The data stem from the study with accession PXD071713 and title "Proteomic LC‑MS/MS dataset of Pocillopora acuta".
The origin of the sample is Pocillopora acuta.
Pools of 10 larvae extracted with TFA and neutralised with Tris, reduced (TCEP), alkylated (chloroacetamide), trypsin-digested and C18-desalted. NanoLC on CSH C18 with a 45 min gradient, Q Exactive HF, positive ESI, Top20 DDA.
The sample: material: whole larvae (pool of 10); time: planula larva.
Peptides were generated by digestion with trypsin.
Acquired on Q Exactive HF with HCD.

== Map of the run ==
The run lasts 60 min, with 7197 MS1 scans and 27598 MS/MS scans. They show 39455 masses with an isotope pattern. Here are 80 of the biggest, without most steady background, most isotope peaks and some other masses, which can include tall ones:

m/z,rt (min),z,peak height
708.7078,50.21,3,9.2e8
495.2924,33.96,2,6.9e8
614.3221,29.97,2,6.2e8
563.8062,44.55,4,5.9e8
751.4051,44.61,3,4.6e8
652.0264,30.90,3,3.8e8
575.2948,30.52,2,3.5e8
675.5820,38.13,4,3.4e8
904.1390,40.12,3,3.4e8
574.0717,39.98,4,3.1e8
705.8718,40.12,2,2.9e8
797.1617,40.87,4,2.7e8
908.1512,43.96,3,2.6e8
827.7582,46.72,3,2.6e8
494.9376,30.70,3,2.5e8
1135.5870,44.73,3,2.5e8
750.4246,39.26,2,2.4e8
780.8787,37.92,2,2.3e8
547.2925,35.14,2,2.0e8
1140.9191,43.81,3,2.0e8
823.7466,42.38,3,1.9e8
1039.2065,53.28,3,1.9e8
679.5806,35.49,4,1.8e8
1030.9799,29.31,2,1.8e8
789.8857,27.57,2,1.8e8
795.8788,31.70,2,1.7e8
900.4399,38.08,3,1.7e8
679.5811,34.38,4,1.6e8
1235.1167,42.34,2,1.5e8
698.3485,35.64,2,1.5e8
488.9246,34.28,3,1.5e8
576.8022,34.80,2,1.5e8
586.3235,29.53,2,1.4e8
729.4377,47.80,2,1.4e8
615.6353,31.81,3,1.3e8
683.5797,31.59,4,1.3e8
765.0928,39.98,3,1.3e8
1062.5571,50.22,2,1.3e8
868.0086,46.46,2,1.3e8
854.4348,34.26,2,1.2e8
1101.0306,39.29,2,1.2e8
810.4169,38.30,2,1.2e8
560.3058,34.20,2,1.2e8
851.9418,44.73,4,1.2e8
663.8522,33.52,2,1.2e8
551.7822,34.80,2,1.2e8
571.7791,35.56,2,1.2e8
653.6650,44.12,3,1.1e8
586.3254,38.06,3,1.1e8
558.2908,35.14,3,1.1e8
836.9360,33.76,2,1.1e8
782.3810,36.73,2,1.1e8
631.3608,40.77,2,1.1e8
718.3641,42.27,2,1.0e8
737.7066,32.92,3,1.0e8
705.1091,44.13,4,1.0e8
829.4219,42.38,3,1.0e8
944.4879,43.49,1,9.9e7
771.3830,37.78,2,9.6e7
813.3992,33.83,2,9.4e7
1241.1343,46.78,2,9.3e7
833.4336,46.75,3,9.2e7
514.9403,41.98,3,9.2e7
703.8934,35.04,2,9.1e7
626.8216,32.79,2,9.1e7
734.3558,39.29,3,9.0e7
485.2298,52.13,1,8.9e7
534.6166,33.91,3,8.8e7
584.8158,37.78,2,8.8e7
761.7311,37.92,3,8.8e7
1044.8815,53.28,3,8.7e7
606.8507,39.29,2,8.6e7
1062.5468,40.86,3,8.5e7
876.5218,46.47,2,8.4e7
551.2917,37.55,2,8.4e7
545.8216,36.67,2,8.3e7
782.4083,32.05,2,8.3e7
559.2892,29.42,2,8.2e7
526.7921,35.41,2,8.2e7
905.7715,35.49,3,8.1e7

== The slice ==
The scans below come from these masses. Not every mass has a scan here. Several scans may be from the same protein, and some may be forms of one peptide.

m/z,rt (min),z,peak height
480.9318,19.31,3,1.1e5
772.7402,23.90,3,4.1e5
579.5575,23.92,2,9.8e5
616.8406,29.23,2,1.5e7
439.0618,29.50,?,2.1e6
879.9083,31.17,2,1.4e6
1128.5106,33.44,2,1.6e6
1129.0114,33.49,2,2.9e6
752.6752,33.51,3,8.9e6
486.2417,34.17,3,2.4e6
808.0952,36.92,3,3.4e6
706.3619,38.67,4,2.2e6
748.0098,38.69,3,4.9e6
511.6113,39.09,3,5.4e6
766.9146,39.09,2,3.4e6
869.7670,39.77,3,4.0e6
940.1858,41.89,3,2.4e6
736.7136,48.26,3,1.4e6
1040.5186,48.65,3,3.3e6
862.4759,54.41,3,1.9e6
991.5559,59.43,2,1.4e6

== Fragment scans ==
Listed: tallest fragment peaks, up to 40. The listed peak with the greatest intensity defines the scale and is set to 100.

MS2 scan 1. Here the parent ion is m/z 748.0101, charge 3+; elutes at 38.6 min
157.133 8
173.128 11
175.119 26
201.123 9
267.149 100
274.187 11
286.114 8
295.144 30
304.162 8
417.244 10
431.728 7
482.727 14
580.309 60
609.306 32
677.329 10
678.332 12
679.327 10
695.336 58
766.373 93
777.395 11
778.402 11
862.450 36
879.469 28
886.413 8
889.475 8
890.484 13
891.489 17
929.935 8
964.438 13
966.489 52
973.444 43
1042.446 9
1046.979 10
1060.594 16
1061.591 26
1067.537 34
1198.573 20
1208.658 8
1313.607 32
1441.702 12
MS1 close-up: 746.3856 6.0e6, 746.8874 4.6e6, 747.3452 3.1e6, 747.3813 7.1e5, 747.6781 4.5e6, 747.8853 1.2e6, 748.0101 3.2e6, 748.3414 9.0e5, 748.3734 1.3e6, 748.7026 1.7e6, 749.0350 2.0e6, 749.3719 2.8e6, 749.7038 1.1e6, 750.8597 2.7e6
Assignments: 175.119 -> y_1 | 304.162 -> y_2 | 417.244 -> y_3 | 580.309 -> y_4 | 695.336 -> y_5 | 766.373 -> y_6 | 966.489 -> y_8 | 1067.537 -> y_9 | 1198.573 -> y_10 | 1313.607 -> y_11 | 1441.702 -> y_12 | 886.413 -> y_15++ | 929.935 -> y_16++ | 973.444 -> y_17++ | 1046.979 -> y_18++ | 295.144 -> b_2 | 1042.446 -> b_9 | 677.329 -> y_5-H2O | 964.438 -> y_17-H2O++ | 267.149 -> a_2 | 173.128 -> internal SL-CO | 201.123 -> internal SL | 678.332 -> y_5-H2O iso1
Call: FFSSNSEKDMTSLADYLER via the M+2 peak
Certainty: 0.99
Source protein: Histidine kinase/HSP90-like ATPase domain-containing protein (pdam_00012456, A0A3M6TBK7, Pocillopora damicornis)

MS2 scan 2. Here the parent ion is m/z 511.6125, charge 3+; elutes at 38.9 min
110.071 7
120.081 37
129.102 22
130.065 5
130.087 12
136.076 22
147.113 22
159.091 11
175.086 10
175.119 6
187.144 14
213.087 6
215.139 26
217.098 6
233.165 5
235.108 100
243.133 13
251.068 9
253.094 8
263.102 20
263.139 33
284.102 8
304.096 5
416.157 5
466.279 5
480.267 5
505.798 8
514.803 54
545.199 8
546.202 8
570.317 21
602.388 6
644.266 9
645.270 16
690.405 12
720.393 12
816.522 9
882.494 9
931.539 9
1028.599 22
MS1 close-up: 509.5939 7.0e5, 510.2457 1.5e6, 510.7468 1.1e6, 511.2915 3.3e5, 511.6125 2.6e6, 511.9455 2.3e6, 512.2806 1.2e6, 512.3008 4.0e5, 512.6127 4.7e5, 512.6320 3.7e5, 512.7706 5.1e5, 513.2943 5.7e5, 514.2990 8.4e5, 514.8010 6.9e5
Assignments: 147.113 -> y_1 | 602.388 -> y_5 | 816.522 -> y_7 | 931.539 -> y_8 | 466.279 -> y_8++ | 1028.599 -> y_9 | 514.803 -> y_9++ | 263.102 -> b_2 | 129.102 -> y_1-H2O | 130.087 -> y_1-NH3 | 505.798 -> y_9-H2O++ | 570.317 -> y_10-H2O++ | 235.108 -> a_2 | 187.144 -> internal TI-CO | 213.087 -> internal PD | 215.139 -> internal TI | 243.133 -> internal LE | 120.081 -> Imm-F
Call: DFLEPDTIKDLVK
Certainty: 0.99
Source protein: Histidine kinase/HSP90-like ATPase domain-containing protein (pdam_00012456, A0A3M6TBK7, Pocillopora damicornis)

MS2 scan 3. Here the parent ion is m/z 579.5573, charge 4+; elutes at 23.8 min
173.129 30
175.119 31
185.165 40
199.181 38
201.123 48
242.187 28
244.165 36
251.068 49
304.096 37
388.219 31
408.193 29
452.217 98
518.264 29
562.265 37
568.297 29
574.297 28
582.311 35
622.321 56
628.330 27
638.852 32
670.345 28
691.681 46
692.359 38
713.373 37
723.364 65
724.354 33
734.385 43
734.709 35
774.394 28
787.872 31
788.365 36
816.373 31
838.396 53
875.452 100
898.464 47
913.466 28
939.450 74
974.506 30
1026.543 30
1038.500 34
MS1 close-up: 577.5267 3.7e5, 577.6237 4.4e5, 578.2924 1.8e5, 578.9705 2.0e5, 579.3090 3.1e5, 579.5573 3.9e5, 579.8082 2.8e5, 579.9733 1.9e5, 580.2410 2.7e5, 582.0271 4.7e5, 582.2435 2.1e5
Assignments: 452.217 -> y_4 | 622.321 -> y_6 | 723.364 -> y_7 | 838.396 -> y_8 | 939.450 -> y_9 | 1038.500 -> y_10 | 691.681 -> y_19+++ | 734.385 -> y_20+++ | 242.187 -> b_2 | 913.466 -> b_8 | 1026.543 -> b_9 | 638.852 -> b_11++ | 875.452 -> b_16++ | 388.219 -> y_4-CH4SO | 774.394 -> y_8-CH4SO | 974.506 -> y_10-CH4SO | 692.359 -> y_13-H2O++ | 173.129 -> internal VT-CO | 201.123 -> internal VT
Call: IKADKENNILHVTDTGIGM[Oxidation]TK via the M+1 peak
Certainty: 0.99
Source protein: Histidine kinase/HSP90-like ATPase domain-containing protein (pdam_00012456, A0A3M6TBK7, Pocillopora damicornis)

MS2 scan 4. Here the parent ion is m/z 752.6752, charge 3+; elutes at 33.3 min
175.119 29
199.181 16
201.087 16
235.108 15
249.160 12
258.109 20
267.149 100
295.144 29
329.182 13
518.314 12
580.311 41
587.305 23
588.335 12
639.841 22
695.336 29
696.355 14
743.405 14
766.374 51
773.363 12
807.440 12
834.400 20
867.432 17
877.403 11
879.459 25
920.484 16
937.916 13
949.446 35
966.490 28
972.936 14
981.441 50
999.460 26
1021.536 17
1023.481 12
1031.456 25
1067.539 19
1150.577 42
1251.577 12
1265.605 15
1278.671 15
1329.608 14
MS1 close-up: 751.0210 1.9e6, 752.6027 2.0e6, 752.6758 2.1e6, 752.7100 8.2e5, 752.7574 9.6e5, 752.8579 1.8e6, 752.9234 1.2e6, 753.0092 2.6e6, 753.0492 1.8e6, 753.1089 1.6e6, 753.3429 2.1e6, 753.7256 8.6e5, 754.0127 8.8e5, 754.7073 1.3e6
Assignments: 175.119 -> y_1 | 580.311 -> y_4 | 695.336 -> y_5 | 766.374 -> y_6 | 879.459 -> y_7 | 966.490 -> y_8 | 1067.539 -> y_9 | 1329.608 -> y_11 | 981.441 -> y_17++ | 295.144 -> b_2 | 1150.577 -> y_10-CH4SO | 1265.605 -> y_11-CH4SO | 949.446 -> y_17-CH4SO++ | 972.936 -> y_17-NH3++ | 267.149 -> a_2 | 235.108 -> internal FS
Call: FFSSNSEKDM[Oxidation]TSLADYLER
Certainty: 0.99
Source protein: Histidine kinase/HSP90-like ATPase domain-containing protein (pdam_00012456, A0A3M6TBK7, Pocillopora damicornis)

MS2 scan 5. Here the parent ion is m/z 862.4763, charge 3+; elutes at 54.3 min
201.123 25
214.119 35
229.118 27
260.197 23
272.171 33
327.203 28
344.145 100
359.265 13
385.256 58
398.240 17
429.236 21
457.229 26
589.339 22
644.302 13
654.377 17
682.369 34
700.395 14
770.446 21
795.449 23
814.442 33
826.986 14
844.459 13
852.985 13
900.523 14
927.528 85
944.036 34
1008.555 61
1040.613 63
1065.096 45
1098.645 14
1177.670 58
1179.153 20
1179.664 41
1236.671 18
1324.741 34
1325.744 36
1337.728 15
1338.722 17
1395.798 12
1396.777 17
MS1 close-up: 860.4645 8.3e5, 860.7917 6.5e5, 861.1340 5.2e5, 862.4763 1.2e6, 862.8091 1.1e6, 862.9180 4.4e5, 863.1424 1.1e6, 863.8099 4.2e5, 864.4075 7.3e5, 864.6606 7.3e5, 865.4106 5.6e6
Assignments: 260.197 -> y_2 | 359.265 -> y_3 | 1098.645 -> y_10 | 770.446 -> y_14++ | 826.986 -> y_15++ | 900.523 -> y_16++ | 944.036 -> y_17++ | 1008.555 -> y_18++ | 1065.096 -> y_19++ | 1179.153 -> y_21++ | 1236.671 -> y_22++ | 229.118 -> b_2 | 344.145 -> b_3 | 457.229 -> b_4 | 201.123 -> a_2 | 429.236 -> a_4 | 1179.664 -> y_21++ iso1
Call: IDDLLESFIGIRDPDLAETLVLK
Certainty: 0.99
Source protein: PDZ domain-containing protein (pdam_00018023, A0A3M6TF69, Pocillopora damicornis)

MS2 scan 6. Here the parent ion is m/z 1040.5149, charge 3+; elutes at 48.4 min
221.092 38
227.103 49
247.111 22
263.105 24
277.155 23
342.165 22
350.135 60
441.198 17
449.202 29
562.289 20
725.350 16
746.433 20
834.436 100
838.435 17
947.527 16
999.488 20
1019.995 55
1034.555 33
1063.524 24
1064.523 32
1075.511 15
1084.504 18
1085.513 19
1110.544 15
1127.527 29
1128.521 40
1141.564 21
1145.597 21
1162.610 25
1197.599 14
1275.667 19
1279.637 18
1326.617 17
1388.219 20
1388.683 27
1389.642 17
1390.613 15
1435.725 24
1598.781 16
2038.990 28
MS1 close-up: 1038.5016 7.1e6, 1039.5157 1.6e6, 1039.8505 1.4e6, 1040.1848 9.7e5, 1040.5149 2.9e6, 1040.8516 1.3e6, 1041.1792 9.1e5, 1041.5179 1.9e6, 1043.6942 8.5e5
Assignments: 834.436 -> y_7 | 947.527 -> y_8 | 1034.555 -> y_9 | 1162.610 -> y_10 | 1435.725 -> y_12 | 1598.781 -> y_13 | 2038.990 -> y_17 | 1019.995 -> y_17++ | 1084.504 -> y_18++ | 1197.599 -> y_20++ | 221.092 -> b_2 | 350.135 -> b_3 | 449.202 -> b_4 | 562.289 -> b_5 | 725.350 -> b_6 | 838.435 -> b_7 | 1075.511 -> y_18-H2O++ | 227.103 -> internal EP | 277.155 -> internal LY | 441.198 -> internal EPVD
Call: GYEVLYLIEPVDEYC[Carbamidomethyl]IQSLPEFEGKK via the M+1 peak
Certainty: 0.99
Source protein: Histidine kinase/HSP90-like ATPase domain-containing protein (pdam_00012456, A0A3M6TBK7, Pocillopora damicornis)

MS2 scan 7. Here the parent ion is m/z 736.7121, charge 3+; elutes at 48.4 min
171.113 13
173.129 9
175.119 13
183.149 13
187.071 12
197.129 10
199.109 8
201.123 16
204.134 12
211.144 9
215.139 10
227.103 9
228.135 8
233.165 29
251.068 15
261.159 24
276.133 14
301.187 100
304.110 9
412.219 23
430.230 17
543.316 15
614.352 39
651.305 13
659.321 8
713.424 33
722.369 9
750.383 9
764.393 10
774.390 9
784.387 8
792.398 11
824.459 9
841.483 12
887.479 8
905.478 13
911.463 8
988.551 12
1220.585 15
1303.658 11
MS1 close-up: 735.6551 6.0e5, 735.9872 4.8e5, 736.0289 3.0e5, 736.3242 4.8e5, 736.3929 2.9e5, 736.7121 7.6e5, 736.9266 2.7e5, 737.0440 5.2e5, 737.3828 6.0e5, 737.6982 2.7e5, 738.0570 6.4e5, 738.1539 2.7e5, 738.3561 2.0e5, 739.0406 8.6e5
Assignments: 204.134 -> y_2 | 301.187 -> y_3 | 430.230 -> y_4 | 543.316 -> y_5 | 614.352 -> y_6 | 713.424 -> y_7 | 841.483 -> y_8 | 988.551 -> y_9 | 1303.658 -> y_12 | 261.159 -> b_2 | 792.398 -> b_7 | 905.478 -> b_8 | 1220.585 -> b_11 | 412.219 -> y_4-H2O | 824.459 -> y_8-NH3 | 764.393 -> y_14-H2O++ | 774.390 -> b_7-H2O | 887.479 -> b_8-H2O | 233.165 -> a_2 | 171.113 -> internal IG | 187.071 -> internal GE | 199.109 -> internal PE-CO | 227.103 -> internal PE | 228.135 -> internal QV | 276.133 -> internal FQ
Call: LFFTGPEIGEEFQVAIEPGK
Certainty: 0.99
Source protein: Pyruvate carboxylase (pdam_00006528, A0A3M6THW2, Pocillopora damicornis)

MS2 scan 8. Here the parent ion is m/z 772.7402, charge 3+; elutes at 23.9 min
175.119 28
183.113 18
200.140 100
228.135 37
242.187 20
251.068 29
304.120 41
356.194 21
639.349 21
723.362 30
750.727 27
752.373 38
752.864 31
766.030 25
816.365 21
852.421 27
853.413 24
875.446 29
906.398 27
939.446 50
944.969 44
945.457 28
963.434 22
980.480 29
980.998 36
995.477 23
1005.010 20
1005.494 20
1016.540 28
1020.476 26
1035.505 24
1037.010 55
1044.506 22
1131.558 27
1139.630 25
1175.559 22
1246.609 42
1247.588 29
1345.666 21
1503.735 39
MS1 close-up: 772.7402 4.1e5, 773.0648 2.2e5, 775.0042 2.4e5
Assignments: 723.362 -> y_7 | 939.446 -> y_9 | 1175.559 -> y_11 | 1037.010 -> y_19++ | 242.187 -> b_2 | 1139.630 -> b_10 | 875.446 -> b_16++ | 1020.476 -> y_10-H2O | 1005.010 -> y_19-CH4SO++
Call: IKADKENNILHVTDTGIGM[Oxidation]TK via the M+2 peak
Certainty: 0.80
Also possible: something unlisted (0.20)
Source protein: Histidine kinase/HSP90-like ATPase domain-containing protein (pdam_00012456, A0A3M6TBK7, Pocillopora damicornis), if the peptide is right

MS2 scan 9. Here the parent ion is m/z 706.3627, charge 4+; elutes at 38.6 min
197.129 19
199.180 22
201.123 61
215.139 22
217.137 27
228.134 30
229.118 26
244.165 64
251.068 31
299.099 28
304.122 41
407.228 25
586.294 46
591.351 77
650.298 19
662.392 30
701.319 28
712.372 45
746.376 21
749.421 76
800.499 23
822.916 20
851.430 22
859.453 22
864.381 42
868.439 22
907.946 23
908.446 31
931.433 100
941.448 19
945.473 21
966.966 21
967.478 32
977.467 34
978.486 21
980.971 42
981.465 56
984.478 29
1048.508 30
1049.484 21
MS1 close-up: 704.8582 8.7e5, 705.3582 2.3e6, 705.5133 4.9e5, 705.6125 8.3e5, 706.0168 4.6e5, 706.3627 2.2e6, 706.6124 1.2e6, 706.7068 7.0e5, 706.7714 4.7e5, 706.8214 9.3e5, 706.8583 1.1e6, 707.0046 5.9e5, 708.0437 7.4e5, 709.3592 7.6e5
Assignments: 244.165 -> y_2 | 407.228 -> y_3 | 591.351 -> y_5 | 662.392 -> y_6 | 749.421 -> y_7 | 746.376 -> y_20+++ | 1048.508 -> b_9 | 931.433 -> b_16++ | 980.971 -> b_17++ | 981.465 -> b_17++ iso1
Call: SKLQEEFGENAIRDEDVLSAALYPK
Certainty: 0.90
Source protein: Pyruvate carboxylase (pdam_00006528, A0A3M6THW2, Pocillopora damicornis)

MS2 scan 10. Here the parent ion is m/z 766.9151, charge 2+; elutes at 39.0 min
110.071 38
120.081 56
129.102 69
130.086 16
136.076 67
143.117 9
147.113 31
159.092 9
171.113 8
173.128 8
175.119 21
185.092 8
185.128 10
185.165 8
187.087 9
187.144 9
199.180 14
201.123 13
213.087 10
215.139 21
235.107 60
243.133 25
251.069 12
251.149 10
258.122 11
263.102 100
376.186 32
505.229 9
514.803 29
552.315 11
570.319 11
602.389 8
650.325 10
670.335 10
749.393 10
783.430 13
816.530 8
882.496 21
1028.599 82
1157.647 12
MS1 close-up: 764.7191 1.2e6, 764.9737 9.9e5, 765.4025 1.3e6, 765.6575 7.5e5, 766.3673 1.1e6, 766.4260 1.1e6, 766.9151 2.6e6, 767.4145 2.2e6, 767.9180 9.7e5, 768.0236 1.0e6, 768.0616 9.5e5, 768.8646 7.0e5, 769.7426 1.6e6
Same neutral mass as scan 2, at another charge and at about the same time. The peaks in common include scan 2's b_2, y_1, y_5, y_9 and y_9++.
Assignments: 147.113 -> y_1 | 602.389 -> y_5 | 1028.599 -> y_9 | 514.803 -> y_9++ | 1157.647 -> y_10 | 263.102 -> b_2 | 376.186 -> b_3 | 505.229 -> b_4 | 129.102 -> y_1-H2O | 130.086 -> y_1-NH3 | 570.319 -> y_10-H2O++ | 235.107 -> a_2 | 185.092 -> internal PD-CO | 187.144 -> internal TI-CO | 213.087 -> internal PD | 215.139 -> internal TI | 243.133 -> internal LE | 120.081 -> Imm-F
Call: DFLEPDTIKDLVK
Certainty: 0.99
Source protein: Histidine kinase/HSP90-like ATPase domain-containing protein (pdam_00012456, A0A3M6TBK7, Pocillopora damicornis)

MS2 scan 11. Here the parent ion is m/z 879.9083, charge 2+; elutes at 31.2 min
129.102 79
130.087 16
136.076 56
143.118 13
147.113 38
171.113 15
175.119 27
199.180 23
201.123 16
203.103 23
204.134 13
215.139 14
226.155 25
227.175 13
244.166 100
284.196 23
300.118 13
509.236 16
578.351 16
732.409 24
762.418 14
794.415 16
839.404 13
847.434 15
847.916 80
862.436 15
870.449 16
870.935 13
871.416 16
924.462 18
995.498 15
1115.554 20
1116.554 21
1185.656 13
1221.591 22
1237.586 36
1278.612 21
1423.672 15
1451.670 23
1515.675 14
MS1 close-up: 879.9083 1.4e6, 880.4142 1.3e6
Assignments: 147.113 -> y_1 | 244.166 -> y_2 | 732.409 -> b_6 | 1237.586 -> b_10 | 1515.675 -> b_12 | 129.102 -> y_1-H2O | 130.087 -> y_1-NH3 | 226.155 -> y_2-H2O | 1451.670 -> b_12-CH4SO | 847.916 -> prec-CH4SO++
Call: RVFITDNFEDM[Oxidation]MPK
Certainty: 0.70
Also possible: RVFITDNFEDMM[Oxidation]PK (0.20)
These differ only in where the modification sits.
Source protein: Histidine kinase/HSP90-like ATPase domain-containing protein (pdam_00012456, A0A3M6TBK7, Pocillopora damicornis)

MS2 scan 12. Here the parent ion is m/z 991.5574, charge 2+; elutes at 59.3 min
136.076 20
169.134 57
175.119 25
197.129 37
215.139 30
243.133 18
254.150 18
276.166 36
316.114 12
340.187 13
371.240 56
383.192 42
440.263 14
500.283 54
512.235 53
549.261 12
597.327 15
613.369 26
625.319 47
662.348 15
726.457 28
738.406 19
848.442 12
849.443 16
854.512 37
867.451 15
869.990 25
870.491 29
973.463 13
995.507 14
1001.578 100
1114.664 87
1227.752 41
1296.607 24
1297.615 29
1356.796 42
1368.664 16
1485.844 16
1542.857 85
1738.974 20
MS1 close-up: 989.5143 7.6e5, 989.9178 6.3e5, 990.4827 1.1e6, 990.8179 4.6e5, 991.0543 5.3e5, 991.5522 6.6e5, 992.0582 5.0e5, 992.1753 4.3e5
Assignments: 175.119 -> y_1 | 371.240 -> y_3 | 500.283 -> y_4 | 613.369 -> y_5 | 726.457 -> y_6 | 854.512 -> y_7 | 1001.578 -> y_8 | 1114.664 -> y_9 | 1227.752 -> y_10 | 1356.796 -> y_11 | 1485.844 -> y_12 | 1542.857 -> y_13 | 1738.974 -> y_15 | 869.990 -> y_15++ | 243.133 -> b_2 | 340.187 -> b_3 | 625.319 -> b_6 | 867.451 -> b_8 | 849.443 -> b_8-H2O | 215.139 -> a_2 | 597.327 -> a_6 | 169.134 -> internal PV-CO | 197.129 -> internal PV | 254.150 -> internal PVG | 316.114 -> internal GEE | 383.192 -> internal PVGE | 512.235 -> internal PVGEE | 870.491 -> y_15++ iso1
Call: ELPVGEEIIFQLIEPVR via the M+1 peak
Certainty: 0.99
Source protein: PDZ domain-containing protein (pdam_00018023, A0A3M6TF69, Pocillopora damicornis)

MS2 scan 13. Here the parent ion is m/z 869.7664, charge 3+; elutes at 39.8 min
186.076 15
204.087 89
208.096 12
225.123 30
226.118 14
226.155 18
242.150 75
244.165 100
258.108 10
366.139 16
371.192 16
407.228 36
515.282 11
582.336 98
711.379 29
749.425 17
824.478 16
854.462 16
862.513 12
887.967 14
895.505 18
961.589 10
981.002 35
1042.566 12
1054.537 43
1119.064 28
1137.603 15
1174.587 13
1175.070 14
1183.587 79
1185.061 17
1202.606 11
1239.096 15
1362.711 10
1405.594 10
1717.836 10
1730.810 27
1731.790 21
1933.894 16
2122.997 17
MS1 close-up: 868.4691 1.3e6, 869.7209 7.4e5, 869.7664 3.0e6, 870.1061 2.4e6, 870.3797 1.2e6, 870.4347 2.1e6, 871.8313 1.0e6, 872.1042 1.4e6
Against scan 9, the neutral mass is about 215.14 Da lighter. Shared peaks include that scan's y_2, y_3 and y_7.
Assignments: 244.165 -> y_2 | 407.228 -> y_3 | 749.425 -> y_7 | 862.513 -> y_8 | 887.967 -> y_16++ | 981.002 -> y_18++ | 1054.537 -> y_19++ | 1119.064 -> y_20++ | 1183.587 -> y_21++ | 242.150 -> b_2 | 371.192 -> b_3 | 226.155 -> y_2-H2O | 1174.587 -> y_21-H2O++ | 1175.070 -> y_21-NH3++ | 1239.096 -> y_22-NH3++ | 225.123 -> b_2-NH3 | 258.108 -> internal QE
Call: LQEEFGENAIRDEDVLSAALYPK
Certainty: 0.90
Source protein: Pyruvate carboxylase (pdam_00006528, A0A3M6THW2, Pocillopora damicornis)

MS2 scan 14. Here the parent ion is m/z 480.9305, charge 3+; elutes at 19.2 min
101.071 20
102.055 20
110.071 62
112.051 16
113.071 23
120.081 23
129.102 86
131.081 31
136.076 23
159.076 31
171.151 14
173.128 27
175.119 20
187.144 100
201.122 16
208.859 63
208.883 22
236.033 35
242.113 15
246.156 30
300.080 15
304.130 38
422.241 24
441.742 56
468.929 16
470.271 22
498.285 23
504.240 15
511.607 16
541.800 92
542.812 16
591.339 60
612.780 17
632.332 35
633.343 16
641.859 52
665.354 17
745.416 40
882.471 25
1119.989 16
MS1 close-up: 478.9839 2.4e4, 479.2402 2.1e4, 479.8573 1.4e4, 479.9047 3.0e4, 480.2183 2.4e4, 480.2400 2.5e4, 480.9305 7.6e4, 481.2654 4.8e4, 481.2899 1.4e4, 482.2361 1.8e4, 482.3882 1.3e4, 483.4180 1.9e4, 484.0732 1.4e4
Assignments: 175.119 -> y_1 | 246.156 -> y_2 | 504.240 -> y_4 | 632.332 -> y_5 | 745.416 -> y_6 | 882.471 -> y_7 | 441.742 -> y_7++ | 498.285 -> y_8++ | 541.800 -> y_9++ | 591.339 -> y_10++ | 641.859 -> y_11++ | 159.076 -> b_2 | 633.343 -> y_11-NH3++ | 242.113 -> b_3-H2O | 131.081 -> a_2 | 173.128 -> internal TV-CO | 201.122 -> internal TV | 102.055 -> Imm-E | 110.071 -> Imm-H
Call: GTTVSLHLKEEAR
Certainty: 0.99
Source protein: a variant or close relative of Histidine kinase/HSP90-like ATPase domain-containing protein (pdam_00012456, A0A3M6TBK7, Pocillopora damicornis)

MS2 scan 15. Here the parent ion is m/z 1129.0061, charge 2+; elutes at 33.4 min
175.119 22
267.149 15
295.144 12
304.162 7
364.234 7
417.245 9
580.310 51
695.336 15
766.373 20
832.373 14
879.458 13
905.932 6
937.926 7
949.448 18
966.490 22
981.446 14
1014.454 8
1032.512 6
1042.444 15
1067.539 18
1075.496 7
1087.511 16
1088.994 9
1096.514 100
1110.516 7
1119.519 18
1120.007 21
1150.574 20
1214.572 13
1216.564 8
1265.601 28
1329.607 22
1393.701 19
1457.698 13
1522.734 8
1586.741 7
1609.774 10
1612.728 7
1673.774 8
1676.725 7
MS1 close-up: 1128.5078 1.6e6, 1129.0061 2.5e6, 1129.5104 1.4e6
Assignments: 175.119 -> y_1 | 304.162 -> y_2 | 417.245 -> y_3 | 580.310 -> y_4 | 695.336 -> y_5 | 766.373 -> y_6 | 879.458 -> y_7 | 966.490 -> y_8 | 1067.539 -> y_9 | 1214.572 -> y_10 | 1329.607 -> y_11 | 1457.698 -> y_12 | 1586.741 -> y_13 | 1673.774 -> y_14 | 937.926 -> y_16++ | 981.446 -> y_17++ | 295.144 -> b_2 | 1042.444 -> b_9 | 1676.725 -> b_15 | 1150.574 -> y_10-CH4SO | 1265.601 -> y_11-CH4SO | 1393.701 -> y_12-CH4SO | 1522.734 -> y_13-CH4SO | 1609.774 -> y_14-CH4SO | 905.932 -> y_16-CH4SO++ | 949.448 -> y_17-CH4SO++ | 267.149 -> a_2 | 1014.454 -> a_9 | 1096.514 -> prec-CH4SO++ | 1120.007 -> prec-NH3++
Call: FFSSNSEKDM[Oxidation]TSLADYLER via the M+1 peak
Certainty: 0.99
Source protein: Histidine kinase/HSP90-like ATPase domain-containing protein (pdam_00012456, A0A3M6TBK7, Pocillopora damicornis)

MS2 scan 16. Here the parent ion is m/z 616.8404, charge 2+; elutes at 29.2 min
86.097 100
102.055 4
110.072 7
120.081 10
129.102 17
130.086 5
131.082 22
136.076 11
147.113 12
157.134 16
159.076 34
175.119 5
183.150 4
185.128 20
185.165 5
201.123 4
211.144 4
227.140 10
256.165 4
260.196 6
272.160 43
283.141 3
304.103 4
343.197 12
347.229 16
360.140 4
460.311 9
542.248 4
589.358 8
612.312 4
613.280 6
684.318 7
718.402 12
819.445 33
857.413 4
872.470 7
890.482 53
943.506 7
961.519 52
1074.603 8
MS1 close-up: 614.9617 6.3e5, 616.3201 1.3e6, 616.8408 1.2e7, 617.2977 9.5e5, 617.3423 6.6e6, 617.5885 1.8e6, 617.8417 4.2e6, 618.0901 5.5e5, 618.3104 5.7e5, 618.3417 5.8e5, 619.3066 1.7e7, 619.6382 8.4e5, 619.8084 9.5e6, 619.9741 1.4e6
Assignments: 147.113 -> y_1 | 260.196 -> y_2 | 347.229 -> y_3 | 460.311 -> y_4 | 589.358 -> y_5 | 718.402 -> y_6 | 819.445 -> y_7 | 890.482 -> y_8 | 961.519 -> y_9 | 1074.603 -> y_10 | 159.076 -> b_2 | 272.160 -> b_3 | 343.197 -> b_4 | 129.102 -> y_1-H2O | 130.086 -> y_1-NH3 | 872.470 -> y_8-H2O | 943.506 -> y_9-H2O | 131.082 -> a_2 | 157.134 -> internal AL-CO | 185.128 -> internal AL | 201.123 -> internal LS | 256.165 -> internal ALA | 360.140 -> internal TEE | 86.097 -> Imm-L/I | 102.055 -> Imm-E
Call: SALAATEELSIK
Certainty: 0.99
Source protein: Histidine kinase/HSP90-like ATPase domain-containing protein (pdam_00012456, A0A3M6TBK7, Pocillopora damicornis)

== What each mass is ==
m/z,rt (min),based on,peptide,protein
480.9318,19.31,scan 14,GTTVSLHLKEEAR,a variant or close relative of Histidine kinase/HSP90-like ATPase domain-containing protein (A0A3M6TBK7)
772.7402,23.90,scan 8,IKADKENNILHVTDTGIGM[Oxidation]TK via the M+2 peak (uncertain),"Histidine kinase/HSP90-like ATPase domain-containing protein (A0A3M6TBK7), if the peptide is right"
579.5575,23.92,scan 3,IKADKENNILHVTDTGIGM[Oxidation]TK via the M+1 peak,Histidine kinase/HSP90-like ATPase domain-containing protein (A0A3M6TBK7)
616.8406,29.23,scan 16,SALAATEELSIK,Histidine kinase/HSP90-like ATPase domain-containing protein (A0A3M6TBK7)
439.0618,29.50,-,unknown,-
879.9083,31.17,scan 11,RVFITDNFEDM[Oxidation]MPK (site uncertain),Histidine kinase/HSP90-like ATPase domain-containing protein (A0A3M6TBK7)
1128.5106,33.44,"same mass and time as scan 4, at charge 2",FFSSNSEKDM[Oxidation]TSLADYLER,Histidine kinase/HSP90-like ATPase domain-containing protein (A0A3M6TBK7)
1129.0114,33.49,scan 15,FFSSNSEKDM[Oxidation]TSLADYLER via the M+1 peak,Histidine kinase/HSP90-like ATPase domain-containing protein (A0A3M6TBK7)
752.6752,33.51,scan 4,FFSSNSEKDM[Oxidation]TSLADYLER,Histidine kinase/HSP90-like ATPase domain-containing protein (A0A3M6TBK7)
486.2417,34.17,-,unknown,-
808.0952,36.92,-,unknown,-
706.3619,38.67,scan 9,SKLQEEFGENAIRDEDVLSAALYPK,Pyruvate carboxylase (A0A3M6THW2)
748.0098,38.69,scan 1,FFSSNSEKDMTSLADYLER via the M+2 peak,Histidine kinase/HSP90-like ATPase domain-containing protein (A0A3M6TBK7)
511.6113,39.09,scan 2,DFLEPDTIKDLVK,Histidine kinase/HSP90-like ATPase domain-containing protein (A0A3M6TBK7)
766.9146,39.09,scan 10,DFLEPDTIKDLVK,Histidine kinase/HSP90-like ATPase domain-containing protein (A0A3M6TBK7)
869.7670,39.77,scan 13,LQEEFGENAIRDEDVLSAALYPK,Pyruvate carboxylase (A0A3M6THW2)
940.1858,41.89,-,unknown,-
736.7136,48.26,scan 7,LFFTGPEIGEEFQVAIEPGK,Pyruvate carboxylase (A0A3M6THW2)
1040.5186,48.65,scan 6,GYEVLYLIEPVDEYC[Carbamidomethyl]IQSLPEFEGKK via the M+1 peak,Histidine kinase/HSP90-like ATPase domain-containing protein (A0A3M6TBK7)
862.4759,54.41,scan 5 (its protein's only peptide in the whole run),IDDLLESFIGIRDPDLAETLVLK,PDZ domain-containing protein (A0A3M6TF69) (rests on one peptide)
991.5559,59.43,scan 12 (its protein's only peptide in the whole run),ELPVGEEIIFQLIEPVR via the M+1 peak,PDZ domain-containing protein (A0A3M6TF69) (rests on one peptide)

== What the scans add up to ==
- Scans 1, 2, 3, 4, 6, 10, 11, 14, 15 and 16: 7 peptides of Histidine kinase/HSP90-like ATPase domain-containing protein (pdam_00012456, A0A3M6TBK7, Pocillopora damicornis) or of its close relatives. Scan 8 may belong here too.
- Scans 5 and 12: 2 peptides of PDZ domain-containing protein (pdam_00018023, A0A3M6TF69, Pocillopora damicornis). These scans cover residues 223-239 and 295-317 of its 360 residues.
- Scans 7, 9 and 13: 3 peptides of Pyruvate carboxylase (pdam_00006528, A0A3M6THW2, Pocillopora damicornis). These scans cover residues 985-1009 and 1031-1050 of its 1173 residues.